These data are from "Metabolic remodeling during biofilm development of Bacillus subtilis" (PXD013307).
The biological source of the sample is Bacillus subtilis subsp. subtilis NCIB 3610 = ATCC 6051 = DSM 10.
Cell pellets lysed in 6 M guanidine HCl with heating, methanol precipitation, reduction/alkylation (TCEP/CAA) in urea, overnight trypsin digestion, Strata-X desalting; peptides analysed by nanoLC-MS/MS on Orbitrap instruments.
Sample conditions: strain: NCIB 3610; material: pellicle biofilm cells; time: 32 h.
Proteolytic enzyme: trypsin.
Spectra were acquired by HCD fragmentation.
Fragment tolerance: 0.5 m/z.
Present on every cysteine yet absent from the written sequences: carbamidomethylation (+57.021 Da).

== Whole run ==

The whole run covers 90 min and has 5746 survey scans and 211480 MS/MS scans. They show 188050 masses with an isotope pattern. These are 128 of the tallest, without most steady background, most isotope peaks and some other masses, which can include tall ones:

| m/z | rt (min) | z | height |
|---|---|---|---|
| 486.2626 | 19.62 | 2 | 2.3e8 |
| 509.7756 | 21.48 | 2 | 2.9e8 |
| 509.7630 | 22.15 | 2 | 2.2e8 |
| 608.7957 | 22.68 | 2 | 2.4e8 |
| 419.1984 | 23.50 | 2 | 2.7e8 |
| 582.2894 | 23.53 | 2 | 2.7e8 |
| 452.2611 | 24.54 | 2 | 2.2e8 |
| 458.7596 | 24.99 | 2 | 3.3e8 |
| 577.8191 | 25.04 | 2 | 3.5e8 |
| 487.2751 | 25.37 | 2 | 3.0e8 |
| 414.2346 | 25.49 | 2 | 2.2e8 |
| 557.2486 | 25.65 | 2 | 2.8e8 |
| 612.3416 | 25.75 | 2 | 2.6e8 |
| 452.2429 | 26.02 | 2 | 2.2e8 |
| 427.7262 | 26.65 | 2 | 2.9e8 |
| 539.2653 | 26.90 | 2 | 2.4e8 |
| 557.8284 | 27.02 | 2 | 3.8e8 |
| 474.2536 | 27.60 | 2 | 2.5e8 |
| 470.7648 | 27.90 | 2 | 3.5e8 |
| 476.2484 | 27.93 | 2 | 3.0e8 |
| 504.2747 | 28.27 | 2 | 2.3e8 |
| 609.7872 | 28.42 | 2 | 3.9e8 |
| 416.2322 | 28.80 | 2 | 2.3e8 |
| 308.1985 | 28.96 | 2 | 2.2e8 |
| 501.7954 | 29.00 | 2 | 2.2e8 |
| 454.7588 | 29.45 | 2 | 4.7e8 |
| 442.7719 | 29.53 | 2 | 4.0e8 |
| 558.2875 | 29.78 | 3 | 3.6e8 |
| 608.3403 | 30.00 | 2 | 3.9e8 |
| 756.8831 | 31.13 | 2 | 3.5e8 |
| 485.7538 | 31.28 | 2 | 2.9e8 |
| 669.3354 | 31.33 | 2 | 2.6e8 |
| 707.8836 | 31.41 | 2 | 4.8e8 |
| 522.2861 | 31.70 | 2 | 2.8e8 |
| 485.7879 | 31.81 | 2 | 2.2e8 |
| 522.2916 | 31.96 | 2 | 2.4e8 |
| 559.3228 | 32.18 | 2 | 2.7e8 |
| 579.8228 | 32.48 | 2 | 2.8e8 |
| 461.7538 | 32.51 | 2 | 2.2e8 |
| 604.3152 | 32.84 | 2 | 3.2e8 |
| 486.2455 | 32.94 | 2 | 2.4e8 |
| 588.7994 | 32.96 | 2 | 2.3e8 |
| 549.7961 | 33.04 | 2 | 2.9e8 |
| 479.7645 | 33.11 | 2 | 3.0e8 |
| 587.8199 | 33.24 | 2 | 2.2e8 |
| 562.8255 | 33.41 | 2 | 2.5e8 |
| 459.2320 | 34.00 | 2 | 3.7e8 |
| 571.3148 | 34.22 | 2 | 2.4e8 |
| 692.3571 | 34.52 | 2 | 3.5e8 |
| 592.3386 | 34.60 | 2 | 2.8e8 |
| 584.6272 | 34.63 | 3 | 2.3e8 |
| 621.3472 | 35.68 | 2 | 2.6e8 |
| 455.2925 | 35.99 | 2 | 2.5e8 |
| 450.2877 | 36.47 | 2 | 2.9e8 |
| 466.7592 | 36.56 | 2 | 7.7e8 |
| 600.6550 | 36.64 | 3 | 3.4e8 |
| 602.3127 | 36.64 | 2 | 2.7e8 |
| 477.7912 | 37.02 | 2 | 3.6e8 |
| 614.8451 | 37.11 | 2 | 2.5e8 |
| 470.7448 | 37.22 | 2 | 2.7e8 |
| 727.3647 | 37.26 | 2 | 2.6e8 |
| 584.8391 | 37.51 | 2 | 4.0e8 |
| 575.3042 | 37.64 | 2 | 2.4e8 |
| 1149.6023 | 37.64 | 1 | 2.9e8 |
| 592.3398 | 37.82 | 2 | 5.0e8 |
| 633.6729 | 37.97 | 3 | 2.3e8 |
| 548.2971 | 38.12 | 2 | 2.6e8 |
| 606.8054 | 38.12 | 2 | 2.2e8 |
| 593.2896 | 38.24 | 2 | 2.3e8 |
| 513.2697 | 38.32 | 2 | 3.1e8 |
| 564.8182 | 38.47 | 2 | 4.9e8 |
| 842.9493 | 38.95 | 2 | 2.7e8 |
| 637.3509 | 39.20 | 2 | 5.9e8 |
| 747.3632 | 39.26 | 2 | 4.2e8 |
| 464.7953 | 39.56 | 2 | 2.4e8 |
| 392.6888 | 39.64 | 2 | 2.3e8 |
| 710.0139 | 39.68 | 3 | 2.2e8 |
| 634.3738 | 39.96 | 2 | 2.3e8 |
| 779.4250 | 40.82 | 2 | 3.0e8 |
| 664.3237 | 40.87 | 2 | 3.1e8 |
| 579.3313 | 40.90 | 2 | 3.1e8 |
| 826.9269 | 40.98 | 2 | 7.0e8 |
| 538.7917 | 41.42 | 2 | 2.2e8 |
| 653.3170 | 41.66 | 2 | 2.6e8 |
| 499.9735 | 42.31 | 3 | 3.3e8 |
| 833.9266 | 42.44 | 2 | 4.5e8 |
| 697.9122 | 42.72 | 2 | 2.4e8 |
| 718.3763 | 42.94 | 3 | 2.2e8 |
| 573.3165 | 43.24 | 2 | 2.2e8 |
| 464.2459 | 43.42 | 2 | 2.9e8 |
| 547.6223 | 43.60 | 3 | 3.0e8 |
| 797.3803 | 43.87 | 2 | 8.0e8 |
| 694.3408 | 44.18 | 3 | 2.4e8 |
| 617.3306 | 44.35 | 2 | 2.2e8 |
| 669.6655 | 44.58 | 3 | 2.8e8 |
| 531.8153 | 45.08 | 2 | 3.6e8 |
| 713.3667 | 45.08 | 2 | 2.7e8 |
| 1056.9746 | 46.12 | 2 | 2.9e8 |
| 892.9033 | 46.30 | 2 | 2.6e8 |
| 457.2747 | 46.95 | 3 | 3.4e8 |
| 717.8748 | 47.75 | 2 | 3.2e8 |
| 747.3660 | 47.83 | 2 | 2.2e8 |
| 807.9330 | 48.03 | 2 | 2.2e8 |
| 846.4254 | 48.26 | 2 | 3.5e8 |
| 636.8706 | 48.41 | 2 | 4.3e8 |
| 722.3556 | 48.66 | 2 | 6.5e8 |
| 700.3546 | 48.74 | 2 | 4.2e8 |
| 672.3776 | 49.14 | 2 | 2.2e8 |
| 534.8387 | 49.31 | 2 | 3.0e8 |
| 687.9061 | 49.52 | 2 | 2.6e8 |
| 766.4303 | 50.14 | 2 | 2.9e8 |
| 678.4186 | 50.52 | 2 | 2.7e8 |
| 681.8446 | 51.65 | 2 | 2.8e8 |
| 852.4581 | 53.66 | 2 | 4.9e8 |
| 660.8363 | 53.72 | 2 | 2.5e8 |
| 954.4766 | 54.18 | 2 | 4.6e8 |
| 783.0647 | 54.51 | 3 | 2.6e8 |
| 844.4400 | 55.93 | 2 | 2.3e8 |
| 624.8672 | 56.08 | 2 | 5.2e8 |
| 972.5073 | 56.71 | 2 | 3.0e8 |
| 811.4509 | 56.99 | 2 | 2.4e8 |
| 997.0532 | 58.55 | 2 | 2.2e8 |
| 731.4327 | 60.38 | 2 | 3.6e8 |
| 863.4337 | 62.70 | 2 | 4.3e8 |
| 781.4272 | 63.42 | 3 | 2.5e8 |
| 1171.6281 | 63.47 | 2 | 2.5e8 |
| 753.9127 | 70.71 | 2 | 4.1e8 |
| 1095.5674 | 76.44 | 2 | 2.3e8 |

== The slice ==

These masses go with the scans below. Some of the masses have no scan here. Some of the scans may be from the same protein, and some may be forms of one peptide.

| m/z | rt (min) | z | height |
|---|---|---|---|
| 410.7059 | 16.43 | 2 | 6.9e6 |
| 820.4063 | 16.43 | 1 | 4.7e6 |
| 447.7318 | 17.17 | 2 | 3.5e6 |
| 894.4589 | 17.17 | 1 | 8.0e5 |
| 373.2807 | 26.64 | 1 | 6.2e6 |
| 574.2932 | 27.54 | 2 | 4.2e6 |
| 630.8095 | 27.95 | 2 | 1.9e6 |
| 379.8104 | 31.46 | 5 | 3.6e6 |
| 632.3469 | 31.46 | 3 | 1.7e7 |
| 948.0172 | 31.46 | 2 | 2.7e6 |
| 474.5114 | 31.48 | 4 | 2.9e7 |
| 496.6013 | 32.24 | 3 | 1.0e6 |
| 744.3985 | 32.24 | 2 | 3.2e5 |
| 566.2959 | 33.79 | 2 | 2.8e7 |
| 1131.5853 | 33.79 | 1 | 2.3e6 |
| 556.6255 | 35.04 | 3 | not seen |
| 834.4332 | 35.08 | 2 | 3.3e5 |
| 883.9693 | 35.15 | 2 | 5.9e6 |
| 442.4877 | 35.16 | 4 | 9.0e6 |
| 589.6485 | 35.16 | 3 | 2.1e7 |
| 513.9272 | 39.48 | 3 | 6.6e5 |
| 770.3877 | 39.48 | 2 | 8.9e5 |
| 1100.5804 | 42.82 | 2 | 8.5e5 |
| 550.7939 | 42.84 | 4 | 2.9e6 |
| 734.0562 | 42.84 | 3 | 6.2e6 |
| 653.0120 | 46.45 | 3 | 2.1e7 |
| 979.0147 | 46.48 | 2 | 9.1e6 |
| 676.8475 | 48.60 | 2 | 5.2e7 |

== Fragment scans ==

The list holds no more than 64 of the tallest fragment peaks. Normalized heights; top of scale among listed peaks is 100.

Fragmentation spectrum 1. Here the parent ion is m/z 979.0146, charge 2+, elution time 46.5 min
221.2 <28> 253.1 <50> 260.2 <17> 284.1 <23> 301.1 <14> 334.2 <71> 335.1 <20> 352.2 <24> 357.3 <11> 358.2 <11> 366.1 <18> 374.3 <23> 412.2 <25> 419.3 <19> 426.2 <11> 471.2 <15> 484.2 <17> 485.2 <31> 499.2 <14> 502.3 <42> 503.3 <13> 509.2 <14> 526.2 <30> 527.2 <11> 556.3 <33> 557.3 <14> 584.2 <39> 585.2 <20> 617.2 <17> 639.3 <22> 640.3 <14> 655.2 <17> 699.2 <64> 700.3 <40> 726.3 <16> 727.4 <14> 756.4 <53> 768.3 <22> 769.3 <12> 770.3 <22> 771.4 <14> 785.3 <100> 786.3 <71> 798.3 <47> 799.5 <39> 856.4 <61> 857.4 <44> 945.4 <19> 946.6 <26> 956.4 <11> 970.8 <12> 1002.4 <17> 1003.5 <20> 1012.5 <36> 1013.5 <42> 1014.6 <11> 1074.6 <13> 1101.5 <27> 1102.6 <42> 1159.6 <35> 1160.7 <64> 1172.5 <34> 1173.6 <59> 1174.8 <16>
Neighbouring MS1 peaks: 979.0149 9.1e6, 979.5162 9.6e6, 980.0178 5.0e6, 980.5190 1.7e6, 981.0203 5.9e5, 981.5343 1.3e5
Fragment annotation: {"y2 +IK": 260.2, "y3 +N": 374.3, "y4 +Q": 502.3, "y5 +D": 617.2, "y7 +PA": 785.3, "y8 +A": 856.4, "y10 +GV": 1012.5, "y11 +F": 1159.6, "b2 +YG": 221.2, "b3 +L": 334.2, "b5 +IH": 584.2, "b6 +D": 699.2, "b7 +V": 798.3, "b8 +F": 945.4, "b9 +G": 1002.4, "b10 +V": 1101.5, "b11 +A": 1172.5, "y4-H2O": 484.2, "y7-NH3": 768.3, "a4": 419.3, "a5": 556.3, "a7": 770.3, "y4 13C": 503.3, "b5 13C": 585.2, "y7-NH3 13C": 769.3}
Sequence: YGLIHDVFGVAPADQNIK
Chance of being right: 0.99
From: Petrobactin-binding protein YclQ (yclQ, P94421)

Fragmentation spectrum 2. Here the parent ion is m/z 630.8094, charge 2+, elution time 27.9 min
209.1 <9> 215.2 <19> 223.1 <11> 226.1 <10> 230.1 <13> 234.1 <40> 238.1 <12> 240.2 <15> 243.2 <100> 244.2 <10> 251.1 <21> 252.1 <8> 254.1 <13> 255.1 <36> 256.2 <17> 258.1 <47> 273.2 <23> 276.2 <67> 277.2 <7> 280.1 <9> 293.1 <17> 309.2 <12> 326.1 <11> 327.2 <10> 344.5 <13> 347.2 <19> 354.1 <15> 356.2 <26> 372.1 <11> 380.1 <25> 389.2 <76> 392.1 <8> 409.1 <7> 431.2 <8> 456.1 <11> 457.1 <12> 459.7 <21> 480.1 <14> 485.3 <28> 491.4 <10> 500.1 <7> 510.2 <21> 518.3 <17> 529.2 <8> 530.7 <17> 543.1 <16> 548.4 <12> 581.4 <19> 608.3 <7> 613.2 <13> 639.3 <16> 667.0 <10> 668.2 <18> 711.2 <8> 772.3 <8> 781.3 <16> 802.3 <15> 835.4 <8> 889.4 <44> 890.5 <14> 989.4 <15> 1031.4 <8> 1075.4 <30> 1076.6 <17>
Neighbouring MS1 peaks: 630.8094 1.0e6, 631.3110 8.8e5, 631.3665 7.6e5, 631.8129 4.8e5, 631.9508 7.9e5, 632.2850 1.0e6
Fragment annotation: {"y2 +SK": 234.1, "y3 +I": 347.2, "y4 +Y": 510.2, "y5 +E": 639.3, "y6 +Y": 802.3, "y7 +S": 889.4, "y9 +SV": 1075.4, "b3 +GQS": 273.2, "b4 +V": 372.1, "y9-H2O(2+)": 529.2, "b3-H2O": 255.1, "b4-H2O": 354.1, "a5": 431.2, "y7 13C": 890.5, "y9 13C": 1076.6}
Sequence: GQSVSYEYISK
Chance of being right: 0.99
From: Petrobactin-binding protein YclQ (yclQ, P94421)

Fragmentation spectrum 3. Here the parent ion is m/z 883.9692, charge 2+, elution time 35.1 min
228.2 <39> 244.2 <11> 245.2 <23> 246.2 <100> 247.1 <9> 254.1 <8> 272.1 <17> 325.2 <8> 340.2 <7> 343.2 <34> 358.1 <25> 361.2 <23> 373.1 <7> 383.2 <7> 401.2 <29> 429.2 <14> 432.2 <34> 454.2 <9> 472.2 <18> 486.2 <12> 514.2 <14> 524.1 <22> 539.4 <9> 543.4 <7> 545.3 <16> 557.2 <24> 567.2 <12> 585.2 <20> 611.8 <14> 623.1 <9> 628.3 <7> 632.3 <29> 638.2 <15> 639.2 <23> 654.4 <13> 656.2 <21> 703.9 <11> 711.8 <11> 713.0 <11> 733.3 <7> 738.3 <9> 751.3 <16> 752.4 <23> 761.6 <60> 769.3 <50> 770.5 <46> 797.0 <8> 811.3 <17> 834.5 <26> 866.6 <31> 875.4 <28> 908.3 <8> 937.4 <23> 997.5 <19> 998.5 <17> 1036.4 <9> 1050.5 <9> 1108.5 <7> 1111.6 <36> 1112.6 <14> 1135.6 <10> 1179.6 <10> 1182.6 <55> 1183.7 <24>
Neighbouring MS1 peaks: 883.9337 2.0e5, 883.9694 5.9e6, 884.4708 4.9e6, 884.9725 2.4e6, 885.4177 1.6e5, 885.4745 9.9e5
Fragment annotation: {"y2 +VK": 246.2, "y3 +D": 361.2, "y4 +A": 432.2, "y5 +I": 545.3, "y6 +S": 632.3, "y7 +H": 769.3, "y9 +ID": 997.5, "y10 +N": 1111.6, "y11 +A": 1182.6, "y15(2+)": 834.5, "b2 +VK": 228.2, "b3 +D": 343.2, "b4 +E": 472.2, "b5 +L": 585.2, "b6 +A": 656.2, "b10": 1135.6, "b3-H2O": 325.2, "b4-H2O": 454.2, "b5-H2O": 567.2, "b6-NH3": 639.2, "a6": 628.3, "b13(2+) or y13-H2O(2+)": 703.9, "b7-H2O or y7-NH3": 752.4, "b14(2+) or y14-H2O(2+)": 761.6, "y10 13C": 1112.6, "y11 13C": 1183.7}
Sequence: VKDELANIDHSIADVK
Chance of being right: 0.99
From: Petrobactin-binding protein YclQ (yclQ, P94421)

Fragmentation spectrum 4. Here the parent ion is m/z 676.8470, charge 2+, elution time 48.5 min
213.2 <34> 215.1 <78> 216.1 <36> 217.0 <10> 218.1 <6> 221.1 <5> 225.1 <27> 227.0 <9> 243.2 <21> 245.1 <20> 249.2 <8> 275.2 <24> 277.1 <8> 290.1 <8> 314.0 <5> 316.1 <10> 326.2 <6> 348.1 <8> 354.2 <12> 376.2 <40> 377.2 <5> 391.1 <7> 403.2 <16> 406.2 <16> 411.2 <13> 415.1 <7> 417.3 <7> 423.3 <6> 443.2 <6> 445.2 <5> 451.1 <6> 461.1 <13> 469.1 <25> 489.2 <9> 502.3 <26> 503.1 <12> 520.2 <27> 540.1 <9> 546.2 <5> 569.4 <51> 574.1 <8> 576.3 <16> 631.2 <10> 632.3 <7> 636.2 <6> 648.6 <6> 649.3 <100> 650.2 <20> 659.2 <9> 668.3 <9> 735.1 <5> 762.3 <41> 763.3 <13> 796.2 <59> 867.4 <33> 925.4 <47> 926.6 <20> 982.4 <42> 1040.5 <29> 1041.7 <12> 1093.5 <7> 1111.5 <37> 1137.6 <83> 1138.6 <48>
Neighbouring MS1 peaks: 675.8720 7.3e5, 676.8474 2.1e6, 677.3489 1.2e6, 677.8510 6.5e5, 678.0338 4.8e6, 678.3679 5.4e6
Fragment annotation: {"y2 +DR": 290.1, "y3 +I": 403.2, "y4 +V": 502.3, "y5 +F": 649.3, "y6 +L": 762.3, "y7 +Y": 925.4, "y8 +D": 1040.5, "y9 +P": 1137.6, "y9(2+)": 569.4, "y5-H2O": 631.2, "y5-H2O(2+)": 316.1, "b4-NH3": 411.2, "b5-NH3": 574.1, "y4 13C": 503.1, "y5 13C": 650.2, "y6 13C": 763.3, "y7 13C": 926.6, "y8 13C": 1041.7, "y9 13C": 1138.6}
Sequence: TNPDYLFVIDR
Chance of being right: 0.99
From: Petrobactin-binding protein YclQ (yclQ, P94421)

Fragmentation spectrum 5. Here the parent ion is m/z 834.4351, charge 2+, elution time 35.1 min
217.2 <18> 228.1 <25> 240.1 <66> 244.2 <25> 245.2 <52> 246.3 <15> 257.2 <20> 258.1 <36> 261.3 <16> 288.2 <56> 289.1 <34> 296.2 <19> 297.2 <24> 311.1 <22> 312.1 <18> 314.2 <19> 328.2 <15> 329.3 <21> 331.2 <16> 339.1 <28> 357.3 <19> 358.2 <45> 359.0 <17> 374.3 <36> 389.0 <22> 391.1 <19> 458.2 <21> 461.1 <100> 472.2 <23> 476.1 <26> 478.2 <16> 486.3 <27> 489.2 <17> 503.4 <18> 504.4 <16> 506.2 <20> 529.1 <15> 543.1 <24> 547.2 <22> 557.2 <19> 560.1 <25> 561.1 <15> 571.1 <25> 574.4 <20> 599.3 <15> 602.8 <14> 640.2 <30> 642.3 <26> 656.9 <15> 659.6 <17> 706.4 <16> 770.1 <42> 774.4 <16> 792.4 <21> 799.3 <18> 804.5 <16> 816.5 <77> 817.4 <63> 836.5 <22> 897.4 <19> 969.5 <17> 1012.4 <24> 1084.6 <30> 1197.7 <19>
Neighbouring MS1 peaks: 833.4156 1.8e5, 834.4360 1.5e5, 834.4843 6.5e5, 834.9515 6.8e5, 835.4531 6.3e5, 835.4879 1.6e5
Fragment annotation: {"y3 +VKK": 374.3, "y4 +D": 489.2, "y5 +A": 560.1, "y8 +HSI": 897.4, "y9 +D": 1012.4, "b2 +DE": 245.2, "b3 +L": 358.2, "b5 +AN": 543.1, "y2-H2O": 257.2, "y4-NH3": 472.2, "a2": 217.2}
Sequence: DELANIDHSIADVKK
Chance of being right: 0.99
From: Petrobactin-binding protein YclQ (yclQ, P94421)

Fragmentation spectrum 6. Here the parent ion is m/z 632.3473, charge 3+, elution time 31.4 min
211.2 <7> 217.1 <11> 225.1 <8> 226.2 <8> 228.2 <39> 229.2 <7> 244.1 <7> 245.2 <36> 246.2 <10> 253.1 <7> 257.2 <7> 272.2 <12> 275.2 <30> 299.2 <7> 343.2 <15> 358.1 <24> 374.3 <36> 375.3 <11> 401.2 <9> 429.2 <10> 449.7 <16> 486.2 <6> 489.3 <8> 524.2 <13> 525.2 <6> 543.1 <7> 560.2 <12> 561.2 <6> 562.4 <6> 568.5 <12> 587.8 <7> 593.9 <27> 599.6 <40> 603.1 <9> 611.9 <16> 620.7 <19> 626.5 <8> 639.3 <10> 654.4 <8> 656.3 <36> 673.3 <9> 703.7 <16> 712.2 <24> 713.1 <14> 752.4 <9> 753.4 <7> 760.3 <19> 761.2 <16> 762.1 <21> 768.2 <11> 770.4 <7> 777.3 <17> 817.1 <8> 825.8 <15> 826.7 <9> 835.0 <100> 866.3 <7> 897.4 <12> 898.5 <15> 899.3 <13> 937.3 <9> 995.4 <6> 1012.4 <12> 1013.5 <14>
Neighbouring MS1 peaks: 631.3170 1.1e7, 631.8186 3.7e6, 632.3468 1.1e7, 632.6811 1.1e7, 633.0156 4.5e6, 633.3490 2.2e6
Relative to scan 3, the neutral mass is about 128.10 Da heavier. Shared peaks include that scan's b2 and b3. Moved by the same mass: that scan's y2 to 374.3 (y3 here), y3 to 489.3 (y4 here), y4 to 560.2 (y5 here), y5 to 673.3 (y6 here), y7 to 897.4 (y8 here).
Fragment annotation: {"y2 +KK": 275.2, "y3 +V": 374.3, "y4 +D": 489.3, "y4(2+)": 245.2, "y5 +A": 560.2, "y6 +I": 673.3, "y8 +HS": 897.4, "y8(2+)": 449.7, "y9 +D": 1012.4, "y11(2+) +NI": 620.7, "y16(2+)": 898.5, "y16(3+)": 599.6, "b2 +VK": 228.2, "b3 +D": 343.2, "b7": 770.4, "b10(2+) +IDH": 568.5, "b11(2+) +S": 611.9, "y2-H2O": 257.2, "b2-NH3": 211.2, "b6 or y12(2+)": 656.3, "b7-H2O or b14-H2O(2+)": 752.4, "precursor-H2O(3+)": 626.5, "y3 13C": 375.3}
Sequence: VKDELANIDHSIADVKK
Chance of being right: 0.99
From: Petrobactin-binding protein YclQ (yclQ, P94421)

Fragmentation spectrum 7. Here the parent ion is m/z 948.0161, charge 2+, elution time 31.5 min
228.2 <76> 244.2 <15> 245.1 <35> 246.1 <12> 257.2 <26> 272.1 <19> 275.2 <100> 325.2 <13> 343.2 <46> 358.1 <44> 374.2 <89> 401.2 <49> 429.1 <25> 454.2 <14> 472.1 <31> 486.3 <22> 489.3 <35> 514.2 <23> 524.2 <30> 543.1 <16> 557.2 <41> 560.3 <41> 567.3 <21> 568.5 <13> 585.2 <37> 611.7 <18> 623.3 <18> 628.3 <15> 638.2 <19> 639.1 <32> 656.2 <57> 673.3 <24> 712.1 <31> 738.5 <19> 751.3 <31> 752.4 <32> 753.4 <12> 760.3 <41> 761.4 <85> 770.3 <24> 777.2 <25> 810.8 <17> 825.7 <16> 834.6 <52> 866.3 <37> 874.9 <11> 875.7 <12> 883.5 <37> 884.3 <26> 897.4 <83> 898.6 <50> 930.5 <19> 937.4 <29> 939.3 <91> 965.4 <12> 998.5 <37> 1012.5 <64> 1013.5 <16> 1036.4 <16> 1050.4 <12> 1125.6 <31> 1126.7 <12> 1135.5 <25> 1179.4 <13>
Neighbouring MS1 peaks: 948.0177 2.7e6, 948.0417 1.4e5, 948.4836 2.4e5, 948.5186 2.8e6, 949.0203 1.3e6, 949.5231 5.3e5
The same neutral mass as scan 6, at another charge and at about the same time. Shared peaks include that scan's b7, y2, y3, y4, y5, y6, y8 and y9.
Fragment annotation: {"y2 +KK": 275.2, "y3 +V": 374.2, "y4 +D": 489.3, "y5 +A": 560.3, "y6 +I": 673.3, "y7 +S": 760.3, "y8 +H": 897.4, "y9 +D": 1012.5, "y10 +I": 1125.6, "y15(2+)": 834.6, "b2 +VK": 228.2, "b3 +D": 343.2, "b4 +E": 472.1, "b5 +L": 585.2, "b6 +A": 656.2, "b7 +N": 770.3, "b8 +I": 883.5, "b9 +D": 998.5, "b10 +H": 1135.5, "b14(2+)": 761.4, "b15(2+) +V": 810.8, "b16(2+) +K": 874.9, "y2-H2O": 257.2, "b3-H2O": 325.2, "b4-H2O": 454.2, "b5-H2O": 567.3, "a6": 628.3, "precursor-H2O(2+)": 939.3, "b8 13C": 884.3, "y8 13C": 898.6, "y9 13C": 1013.5, "y10 13C": 1126.7}
Sequence: VKDELANIDHSIADVKK
Chance of being right: 0.99
From: Petrobactin-binding protein YclQ (yclQ, P94421)

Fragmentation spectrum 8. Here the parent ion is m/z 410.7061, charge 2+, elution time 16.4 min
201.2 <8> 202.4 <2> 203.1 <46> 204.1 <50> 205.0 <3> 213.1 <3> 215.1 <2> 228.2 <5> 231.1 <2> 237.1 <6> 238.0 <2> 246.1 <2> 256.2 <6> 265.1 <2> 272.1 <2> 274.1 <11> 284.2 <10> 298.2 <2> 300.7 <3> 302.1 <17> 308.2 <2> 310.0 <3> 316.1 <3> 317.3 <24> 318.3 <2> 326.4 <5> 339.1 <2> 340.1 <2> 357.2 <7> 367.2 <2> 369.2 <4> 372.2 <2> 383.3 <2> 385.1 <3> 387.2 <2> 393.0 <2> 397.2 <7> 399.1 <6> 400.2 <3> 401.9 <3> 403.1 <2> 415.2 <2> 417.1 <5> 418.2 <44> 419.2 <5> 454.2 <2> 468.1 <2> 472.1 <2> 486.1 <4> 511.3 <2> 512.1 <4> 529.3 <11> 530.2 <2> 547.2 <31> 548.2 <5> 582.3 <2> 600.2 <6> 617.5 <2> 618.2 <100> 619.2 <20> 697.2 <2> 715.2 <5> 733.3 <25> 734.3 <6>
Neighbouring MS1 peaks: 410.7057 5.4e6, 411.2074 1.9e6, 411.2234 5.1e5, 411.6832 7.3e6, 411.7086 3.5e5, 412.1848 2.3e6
Fragment annotation: {"y2 +GK": 204.1, "y3 +I": 317.3, "y4 +T": 418.2, "y5 +E": 547.2, "y6 +A": 618.2, "y7 +D": 733.3, "b2 +SD": 203.1, "b3 +A": 274.1, "b4 +E": 403.1, "y5-H2O": 529.3, "y7-H2O": 715.2, "b3-H2O": 256.2, "b4-H2O": 385.1, "b5-H2O": 486.1, "y4 13C": 419.2, "y5 13C": 548.2, "y6 13C": 619.2, "y7 13C": 734.3}
Sequence: SDAETIGK
Chance of being right: 0.99
From: Petrobactin-binding protein YclQ (yclQ, P94421)

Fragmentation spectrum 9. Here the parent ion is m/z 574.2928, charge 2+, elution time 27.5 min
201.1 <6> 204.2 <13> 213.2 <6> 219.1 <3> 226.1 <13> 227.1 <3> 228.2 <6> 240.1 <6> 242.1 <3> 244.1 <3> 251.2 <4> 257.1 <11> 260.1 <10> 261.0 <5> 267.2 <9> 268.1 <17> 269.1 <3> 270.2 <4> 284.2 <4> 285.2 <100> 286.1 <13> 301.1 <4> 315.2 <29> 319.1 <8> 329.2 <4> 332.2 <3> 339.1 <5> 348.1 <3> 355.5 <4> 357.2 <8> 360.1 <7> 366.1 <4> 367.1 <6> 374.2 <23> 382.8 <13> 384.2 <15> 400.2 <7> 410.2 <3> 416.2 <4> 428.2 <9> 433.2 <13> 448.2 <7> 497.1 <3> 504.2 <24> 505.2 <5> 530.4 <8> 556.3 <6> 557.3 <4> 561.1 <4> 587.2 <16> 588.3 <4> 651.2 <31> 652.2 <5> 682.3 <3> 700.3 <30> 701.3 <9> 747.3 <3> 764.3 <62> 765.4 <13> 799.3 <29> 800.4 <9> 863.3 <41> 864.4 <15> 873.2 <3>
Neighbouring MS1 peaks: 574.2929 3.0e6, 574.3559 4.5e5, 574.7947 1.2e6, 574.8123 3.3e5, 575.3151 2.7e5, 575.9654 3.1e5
Fragment annotation: {"y2 +GK": 204.2, "y3 +D": 319.1, "y4 +N": 433.2, "y5 +A": 504.2, "y6 +M(ox)": 651.2, "y7 +I": 764.3, "y7(2+)": 382.8, "y8 +V": 863.3, "b3 +NGL": 285.2, "b4 +V": 384.2, "y3-H2O": 301.1, "y4-NH3": 416.2, "y7-NH3": 747.3, "b3-H2O": 267.2, "b3-NH3": 268.1, "b4-H2O": 366.1, "b4-NH3": 367.1, "a3": 257.1, "y5 13C": 505.2, "y6 13C": 652.2, "y7 13C": 765.4, "y8 13C": 864.4}
Sequence: NGLVIM(ox)ANDGK
Chance of being right: 0.99
From: Petrobactin-binding protein YclQ (yclQ, P94421)

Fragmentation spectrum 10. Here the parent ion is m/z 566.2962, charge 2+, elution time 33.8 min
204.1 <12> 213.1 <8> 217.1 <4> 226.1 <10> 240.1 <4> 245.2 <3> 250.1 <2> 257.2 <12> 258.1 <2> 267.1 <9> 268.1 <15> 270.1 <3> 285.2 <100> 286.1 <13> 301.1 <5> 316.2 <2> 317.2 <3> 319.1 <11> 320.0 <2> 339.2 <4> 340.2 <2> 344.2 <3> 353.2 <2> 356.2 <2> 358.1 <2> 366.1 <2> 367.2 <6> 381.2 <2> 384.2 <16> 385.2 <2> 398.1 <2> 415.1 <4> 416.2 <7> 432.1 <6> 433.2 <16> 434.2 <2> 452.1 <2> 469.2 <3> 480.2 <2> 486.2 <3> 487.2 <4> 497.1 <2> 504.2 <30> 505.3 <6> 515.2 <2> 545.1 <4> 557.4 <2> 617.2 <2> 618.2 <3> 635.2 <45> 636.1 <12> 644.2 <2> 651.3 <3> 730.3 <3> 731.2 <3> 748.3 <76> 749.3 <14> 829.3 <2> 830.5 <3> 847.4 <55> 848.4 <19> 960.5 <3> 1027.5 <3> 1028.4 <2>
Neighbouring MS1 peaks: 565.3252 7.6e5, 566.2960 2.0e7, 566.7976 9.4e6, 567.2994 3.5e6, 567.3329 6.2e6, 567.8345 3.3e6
Compared with scan 9, the neutral mass is about 15.99 Da lighter. The peaks in common include scan 9's b3, b4, y2, y3, y4 and y5. Shifted by that mass: scan 9's y6 to 635.2, y7 to 748.3, y8 to 847.4.
Fragment annotation: {"y2 +GK": 204.1, "y3 +D": 319.1, "y4 +N": 433.2, "y5 +A": 504.2, "y6 +M": 635.2, "y7 +I": 748.3, "y8 +V": 847.4, "y9 +L": 960.5, "b3 +NGL": 285.2, "b4 +V": 384.2, "y3-H2O": 301.1, "y4-NH3": 416.2, "y5-H2O": 486.2, "y5-NH3": 487.2, "y6-H2O": 617.2, "y6-NH3": 618.2, "y7-H2O": 730.3, "y7-NH3": 731.2, "y8-NH3": 830.5, "b3-H2O": 267.1, "b3-NH3": 268.1, "b4-H2O": 366.1, "b4-NH3": 367.2, "b5-NH3": 480.2, "a3": 257.2, "precursor-H2O(2+)": 557.4, "b4 13C": 385.2, "y4 13C": 434.2, "y5 13C": 505.3, "y6 13C": 636.1, "y7 13C": 749.3, "y8 13C": 848.4}
Sequence: NGLVIMANDGK
Chance of being right: 0.99
From: Petrobactin-binding protein YclQ (yclQ, P94421)

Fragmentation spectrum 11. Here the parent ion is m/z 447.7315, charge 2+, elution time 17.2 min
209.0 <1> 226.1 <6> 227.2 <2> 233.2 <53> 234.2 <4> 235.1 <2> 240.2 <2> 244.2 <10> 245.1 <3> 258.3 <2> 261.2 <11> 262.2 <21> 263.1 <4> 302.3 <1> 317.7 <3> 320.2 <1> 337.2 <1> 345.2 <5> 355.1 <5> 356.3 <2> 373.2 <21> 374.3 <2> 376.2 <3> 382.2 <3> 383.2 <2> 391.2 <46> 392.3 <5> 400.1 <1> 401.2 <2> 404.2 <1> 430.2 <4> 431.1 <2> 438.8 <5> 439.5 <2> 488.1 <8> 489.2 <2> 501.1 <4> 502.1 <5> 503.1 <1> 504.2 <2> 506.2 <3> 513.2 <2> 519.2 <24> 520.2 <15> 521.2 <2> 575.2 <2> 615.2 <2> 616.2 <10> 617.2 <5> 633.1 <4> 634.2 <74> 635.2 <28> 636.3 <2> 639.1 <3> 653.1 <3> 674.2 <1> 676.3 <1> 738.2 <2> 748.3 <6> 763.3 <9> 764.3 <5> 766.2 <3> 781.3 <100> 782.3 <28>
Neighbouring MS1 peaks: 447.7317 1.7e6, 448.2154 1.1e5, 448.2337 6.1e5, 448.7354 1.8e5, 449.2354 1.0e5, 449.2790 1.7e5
Fragment annotation: {"y2 +DK": 262.2, "y4 +KE": 519.2, "y5 +D": 634.2, "y6 +F": 781.3, "b2 +IF": 261.2, "b3 +D": 376.2, "b6 +KED": 748.3, "y3-H2O": 373.2, "y4-H2O": 501.1, "y6-H2O": 763.3, "a2": 233.2, "y3 or y6(2+)": 391.2, "b5-NH3 or y5-H2O": 616.2, "y3-H2O 13C": 374.3, "y5 13C": 635.2, "y6 13C": 782.3}
Sequence: IFDKEDK
Chance of being right: 0.99
From: Petrobactin-binding protein YclQ (yclQ, P94421)

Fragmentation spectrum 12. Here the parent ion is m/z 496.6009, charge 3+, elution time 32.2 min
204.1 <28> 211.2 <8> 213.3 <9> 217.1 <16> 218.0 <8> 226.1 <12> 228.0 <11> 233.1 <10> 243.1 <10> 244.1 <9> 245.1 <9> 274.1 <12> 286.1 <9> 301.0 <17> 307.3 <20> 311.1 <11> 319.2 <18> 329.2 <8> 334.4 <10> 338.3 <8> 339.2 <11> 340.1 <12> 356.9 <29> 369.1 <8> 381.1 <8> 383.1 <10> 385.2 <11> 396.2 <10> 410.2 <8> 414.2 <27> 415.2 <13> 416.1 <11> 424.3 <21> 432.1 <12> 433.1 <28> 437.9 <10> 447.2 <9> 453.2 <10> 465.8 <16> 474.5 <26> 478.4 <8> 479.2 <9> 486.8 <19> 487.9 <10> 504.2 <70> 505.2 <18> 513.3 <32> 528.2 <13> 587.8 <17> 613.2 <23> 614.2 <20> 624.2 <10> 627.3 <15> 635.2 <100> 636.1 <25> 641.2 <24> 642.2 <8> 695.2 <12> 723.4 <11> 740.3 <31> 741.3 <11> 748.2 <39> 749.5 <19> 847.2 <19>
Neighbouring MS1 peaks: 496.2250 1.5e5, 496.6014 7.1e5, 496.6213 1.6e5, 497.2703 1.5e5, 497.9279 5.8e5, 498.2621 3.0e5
Compared with scan 10, this peptide measures about 356.20 Da heavier. The peaks in common include scan 10's y2, y3, y4, y5, y6, y7 and y8. Moved by the same mass: scan 10's b3 to 641.2 (b6 here), b4 to 740.3 (b7 here).
Fragment annotation: {"y2 +GK": 204.1, "y3 +D": 319.2, "y4 +N": 433.1, "y5 +A": 504.2, "y6 +M": 635.2, "y7 +I": 748.2, "y8 +V": 847.2, "y8(2+)": 424.3, "b2 +LN": 228.0, "b6": 641.2, "b7 +V": 740.3, "b3-H2O": 338.3, "b6-NH3": 624.2, "b5 or b10(2+)": 528.2, "y5 13C": 505.2, "y6 13C": 636.1, "b6 13C": 642.2, "b7 13C": 741.3}
Sequence: LNKN(deam)GLVIMANDGK
Chance of being right: 0.95
From: Petrobactin-binding protein YclQ (yclQ, P94421)

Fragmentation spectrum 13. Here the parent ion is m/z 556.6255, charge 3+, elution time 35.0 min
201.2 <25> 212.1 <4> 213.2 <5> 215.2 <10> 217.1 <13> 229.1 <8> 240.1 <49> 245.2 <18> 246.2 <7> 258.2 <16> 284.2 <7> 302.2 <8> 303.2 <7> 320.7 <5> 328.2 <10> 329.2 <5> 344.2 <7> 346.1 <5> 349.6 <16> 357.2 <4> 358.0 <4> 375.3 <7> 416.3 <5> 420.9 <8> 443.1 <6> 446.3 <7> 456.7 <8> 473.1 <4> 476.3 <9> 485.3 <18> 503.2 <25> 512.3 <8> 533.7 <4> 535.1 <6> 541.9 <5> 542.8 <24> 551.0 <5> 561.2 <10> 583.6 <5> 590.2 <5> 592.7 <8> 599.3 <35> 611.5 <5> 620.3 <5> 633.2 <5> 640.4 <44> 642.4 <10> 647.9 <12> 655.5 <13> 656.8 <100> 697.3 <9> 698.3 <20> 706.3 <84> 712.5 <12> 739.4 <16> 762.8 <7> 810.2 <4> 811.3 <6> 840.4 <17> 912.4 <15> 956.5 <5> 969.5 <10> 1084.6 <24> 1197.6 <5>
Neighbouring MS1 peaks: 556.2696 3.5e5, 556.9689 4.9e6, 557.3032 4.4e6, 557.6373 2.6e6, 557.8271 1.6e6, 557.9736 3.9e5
Relative to scan 7, the neutral mass is about 227.16 Da lighter. Shifted by that mass, divided by the ion's charge: that scan's b4 to 245.2 (b2 here), b5 to 358.0 (b3 here), b14(2+) to 647.9 (b12(2+) here), b15(2+) to 697.3 (b13(2+) here).
Fragment annotation: {"y11(2+)": 620.3, "y13(2+) +LA": 712.5, "b2 +DE": 245.2, "b3 +L": 358.0, "b4(2+) +A": 215.2, "b12(2+)": 647.9, "b13(2+) +V": 697.3, "y2-NH3": 258.2, "y6-H2O": 655.5, "a2": 217.1}
Sequence: DELANIDHSIADVKK
Chance of being right: 0.99
From: Petrobactin-binding protein YclQ (yclQ, P94421)

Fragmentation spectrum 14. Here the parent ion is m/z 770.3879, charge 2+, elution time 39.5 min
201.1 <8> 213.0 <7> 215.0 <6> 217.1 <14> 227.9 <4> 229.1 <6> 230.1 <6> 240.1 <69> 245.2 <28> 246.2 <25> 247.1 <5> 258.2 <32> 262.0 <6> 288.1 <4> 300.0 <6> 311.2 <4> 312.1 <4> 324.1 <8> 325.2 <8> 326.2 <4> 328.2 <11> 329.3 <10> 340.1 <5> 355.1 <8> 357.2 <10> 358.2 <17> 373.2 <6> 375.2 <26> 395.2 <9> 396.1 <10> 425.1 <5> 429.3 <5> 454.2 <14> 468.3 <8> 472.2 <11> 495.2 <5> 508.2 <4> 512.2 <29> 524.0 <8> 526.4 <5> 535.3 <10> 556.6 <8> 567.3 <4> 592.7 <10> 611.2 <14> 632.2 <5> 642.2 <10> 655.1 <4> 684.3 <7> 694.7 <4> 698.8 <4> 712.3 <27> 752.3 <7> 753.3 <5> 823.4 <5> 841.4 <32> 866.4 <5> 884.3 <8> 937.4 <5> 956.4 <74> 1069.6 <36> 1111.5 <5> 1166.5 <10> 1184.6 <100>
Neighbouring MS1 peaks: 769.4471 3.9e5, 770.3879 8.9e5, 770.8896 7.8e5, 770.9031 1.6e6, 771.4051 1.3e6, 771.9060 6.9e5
Relative to scan 5, this peptide measures about 128.09 Da lighter. The peaks in common include scan 5's b2 and b3. Moved by the same mass: scan 5's y9 to 884.3 (y8 here).
Fragment annotation: {"y6": 632.2, "y8 +DH": 884.3, "y10 +NI": 1111.5, "b2 +DE": 245.2, "b3 +L": 358.2, "b4 +A": 429.3, "y2-NH3": 229.1, "y8-H2O": 866.4, "b3-H2O": 340.1, "b5-NH3": 526.4, "a2": 217.1}
Sequence: DELANIDHSIADVK
Chance of being right: 0.90
From: Petrobactin-binding protein YclQ (yclQ, P94421)

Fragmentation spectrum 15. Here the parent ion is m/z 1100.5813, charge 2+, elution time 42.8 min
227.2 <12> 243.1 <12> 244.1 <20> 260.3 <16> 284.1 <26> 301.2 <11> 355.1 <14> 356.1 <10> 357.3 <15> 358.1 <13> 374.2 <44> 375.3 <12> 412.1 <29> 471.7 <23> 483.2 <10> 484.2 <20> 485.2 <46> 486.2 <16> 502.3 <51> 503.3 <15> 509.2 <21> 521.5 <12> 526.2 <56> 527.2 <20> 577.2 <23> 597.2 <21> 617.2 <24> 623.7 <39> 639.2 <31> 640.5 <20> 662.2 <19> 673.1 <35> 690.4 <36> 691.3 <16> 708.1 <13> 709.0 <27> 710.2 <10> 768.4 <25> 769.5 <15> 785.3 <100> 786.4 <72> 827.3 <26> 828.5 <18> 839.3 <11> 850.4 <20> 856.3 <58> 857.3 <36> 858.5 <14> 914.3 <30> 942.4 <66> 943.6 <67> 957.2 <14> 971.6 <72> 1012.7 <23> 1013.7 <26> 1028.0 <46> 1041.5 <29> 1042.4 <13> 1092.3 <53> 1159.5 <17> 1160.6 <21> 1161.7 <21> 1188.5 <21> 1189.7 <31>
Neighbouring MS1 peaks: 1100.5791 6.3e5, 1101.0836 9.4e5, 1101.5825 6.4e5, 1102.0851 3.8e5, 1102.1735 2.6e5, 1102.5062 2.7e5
Compared with scan 1, this peptide measures about 243.13 Da heavier. Recurring here: scan 1's y2, y3, y4, y5, y7, y8, y10 and y11. Moved by the same mass: scan 1's b3 to 577.2 (b5 here), b5 to 827.3 (b7 here), b6 to 942.4 (b8 here), b7 to 1041.5 (b9 here), b8 to 1188.5 (b10 here).
Fragment annotation: {"y2 +IK": 260.3, "y3 +N": 374.2, "y4 +Q": 502.3, "y5 +D": 617.2, "y7 +PA": 785.3, "y8 +A": 856.3, "y10 +GV": 1012.7, "y11 +F": 1159.5, "b2 +SR": 244.1, "b5 +YGL": 577.2, "b6 +I": 690.4, "b7 +H": 827.3, "b8 +D": 942.4, "b9 +V": 1041.5, "b10 +F": 1188.5, "y2-NH3": 243.1, "y4-H2O": 484.2, "y7-NH3": 768.4, "b2-NH3": 227.2, "a6": 662.2, "b12(2+) or b6-NH3": 673.1, "a8 or b17(2+)": 914.3, "y3 13C": 375.3, "y4 13C": 503.3, "b6 13C": 691.3, "y7-NH3 13C": 769.5, "y8 13C": 857.3, "b9 13C": 1042.4}
Sequence: SRYGLIHDVFGVAPADQNIK
Chance of being right: 0.99
From: Petrobactin-binding protein YclQ (yclQ, P94421)

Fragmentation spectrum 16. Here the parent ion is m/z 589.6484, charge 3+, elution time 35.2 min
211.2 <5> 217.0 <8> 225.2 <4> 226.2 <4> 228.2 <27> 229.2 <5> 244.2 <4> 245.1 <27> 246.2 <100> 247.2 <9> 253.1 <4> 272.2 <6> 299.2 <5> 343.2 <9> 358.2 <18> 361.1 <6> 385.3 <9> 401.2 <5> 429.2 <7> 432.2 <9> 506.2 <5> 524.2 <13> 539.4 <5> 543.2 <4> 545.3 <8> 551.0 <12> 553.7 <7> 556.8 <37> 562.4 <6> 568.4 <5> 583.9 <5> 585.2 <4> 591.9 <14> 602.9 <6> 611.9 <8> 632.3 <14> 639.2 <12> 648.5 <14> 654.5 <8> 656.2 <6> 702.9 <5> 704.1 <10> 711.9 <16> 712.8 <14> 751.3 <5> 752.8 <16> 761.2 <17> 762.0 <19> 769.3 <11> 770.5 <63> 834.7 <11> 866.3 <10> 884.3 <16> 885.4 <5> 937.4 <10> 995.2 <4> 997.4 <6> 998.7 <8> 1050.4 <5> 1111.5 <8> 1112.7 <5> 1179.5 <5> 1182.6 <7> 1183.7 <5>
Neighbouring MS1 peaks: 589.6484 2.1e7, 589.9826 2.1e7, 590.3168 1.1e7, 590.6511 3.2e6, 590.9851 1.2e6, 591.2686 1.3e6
The same neutral mass as scan 3, at another charge and at about the same time. Recurring here: that scan's y4, y5, y6, y7, y9, y10, y11 and y15(2+).
Fragment annotation: {"y2 +VK": 246.2, "y3 +D": 361.1, "y4 +A": 432.2, "y5 +I": 545.3, "y6 +S": 632.3, "y7 +H": 769.3, "y7(2+)": 385.3, "y8 +D": 884.3, "y9 +I": 997.4, "y10 +N": 1111.5, "y11 +A": 1182.6, "y11(2+)": 591.9, "y12(2+) +L": 648.5, "y14(2+) +DE": 770.5, "y15(2+) +K": 834.7, "b3 +VKD": 343.2, "b5 +EL": 585.2, "b6 +A": 656.2, "b11(2+)": 611.9, "b2-NH3": 211.2, "b2 or y2-H2O": 228.2, "b6-NH3 or y12-H2O(2+)": 639.2, "b13(2+) or y13-H2O(2+)": 704.1, "b14(2+) or y14-H2O(2+)": 761.2, "y8 13C": 885.4, "y11 13C": 1183.7}
Sequence: VKDELANIDHSIADVK
Chance of being right: 0.99
From: Petrobactin-binding protein YclQ (yclQ, P94421)

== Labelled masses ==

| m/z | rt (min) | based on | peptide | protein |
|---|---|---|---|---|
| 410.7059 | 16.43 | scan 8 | SDAETIGK | yclQ |
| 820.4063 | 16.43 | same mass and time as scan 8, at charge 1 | SDAETIGK | yclQ |
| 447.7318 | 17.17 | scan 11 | IFDKEDK | yclQ |
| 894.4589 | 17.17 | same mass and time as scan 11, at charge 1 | IFDKEDK | yclQ |
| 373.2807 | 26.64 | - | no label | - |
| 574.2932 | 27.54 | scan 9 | NGLVIM(ox)ANDGK | yclQ |
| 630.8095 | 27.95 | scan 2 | GQSVSYEYISK | yclQ |
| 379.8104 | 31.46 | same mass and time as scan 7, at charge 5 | VKDELANIDHSIADVKK | yclQ |
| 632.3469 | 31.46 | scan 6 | VKDELANIDHSIADVKK | yclQ |
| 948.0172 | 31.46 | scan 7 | VKDELANIDHSIADVKK | yclQ |
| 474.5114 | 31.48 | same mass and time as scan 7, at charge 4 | VKDELANIDHSIADVKK | yclQ |
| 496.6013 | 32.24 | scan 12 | LNKN(deam)GLVIMANDGK | yclQ |
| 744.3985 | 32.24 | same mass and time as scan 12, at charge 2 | LNKN(deam)GLVIMANDGK | yclQ |
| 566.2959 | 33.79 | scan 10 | NGLVIMANDGK | yclQ |
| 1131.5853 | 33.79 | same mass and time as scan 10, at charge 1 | NGLVIMANDGK | yclQ |
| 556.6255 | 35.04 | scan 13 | DELANIDHSIADVKK | yclQ |
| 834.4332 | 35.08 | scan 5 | DELANIDHSIADVKK | yclQ |
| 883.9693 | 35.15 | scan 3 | VKDELANIDHSIADVK | yclQ |
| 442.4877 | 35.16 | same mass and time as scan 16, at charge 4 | VKDELANIDHSIADVK | yclQ |
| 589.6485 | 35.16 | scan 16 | VKDELANIDHSIADVK | yclQ |
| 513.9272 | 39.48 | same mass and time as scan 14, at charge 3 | DELANIDHSIADVK | yclQ |
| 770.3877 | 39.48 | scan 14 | DELANIDHSIADVK | yclQ |
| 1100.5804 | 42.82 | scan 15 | SRYGLIHDVFGVAPADQNIK | yclQ |
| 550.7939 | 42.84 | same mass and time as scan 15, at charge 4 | SRYGLIHDVFGVAPADQNIK | yclQ |
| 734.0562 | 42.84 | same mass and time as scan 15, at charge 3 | SRYGLIHDVFGVAPADQNIK | yclQ |
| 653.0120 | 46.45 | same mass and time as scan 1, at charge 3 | YGLIHDVFGVAPADQNIK | yclQ |
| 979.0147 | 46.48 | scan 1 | YGLIHDVFGVAPADQNIK | yclQ |
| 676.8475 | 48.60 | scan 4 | TNPDYLFVIDR | yclQ |

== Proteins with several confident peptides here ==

- Scans 1, 2, 3, 4, 5, 6, 7, 8, 9, 10, 11, 12, 13, 14, 15 and 16: 12 peptides of Petrobactin-binding protein YclQ (yclQ, P94421). These scans cover residues 154-185, 190-203, 211-230 and 235-256 of its 317 residues.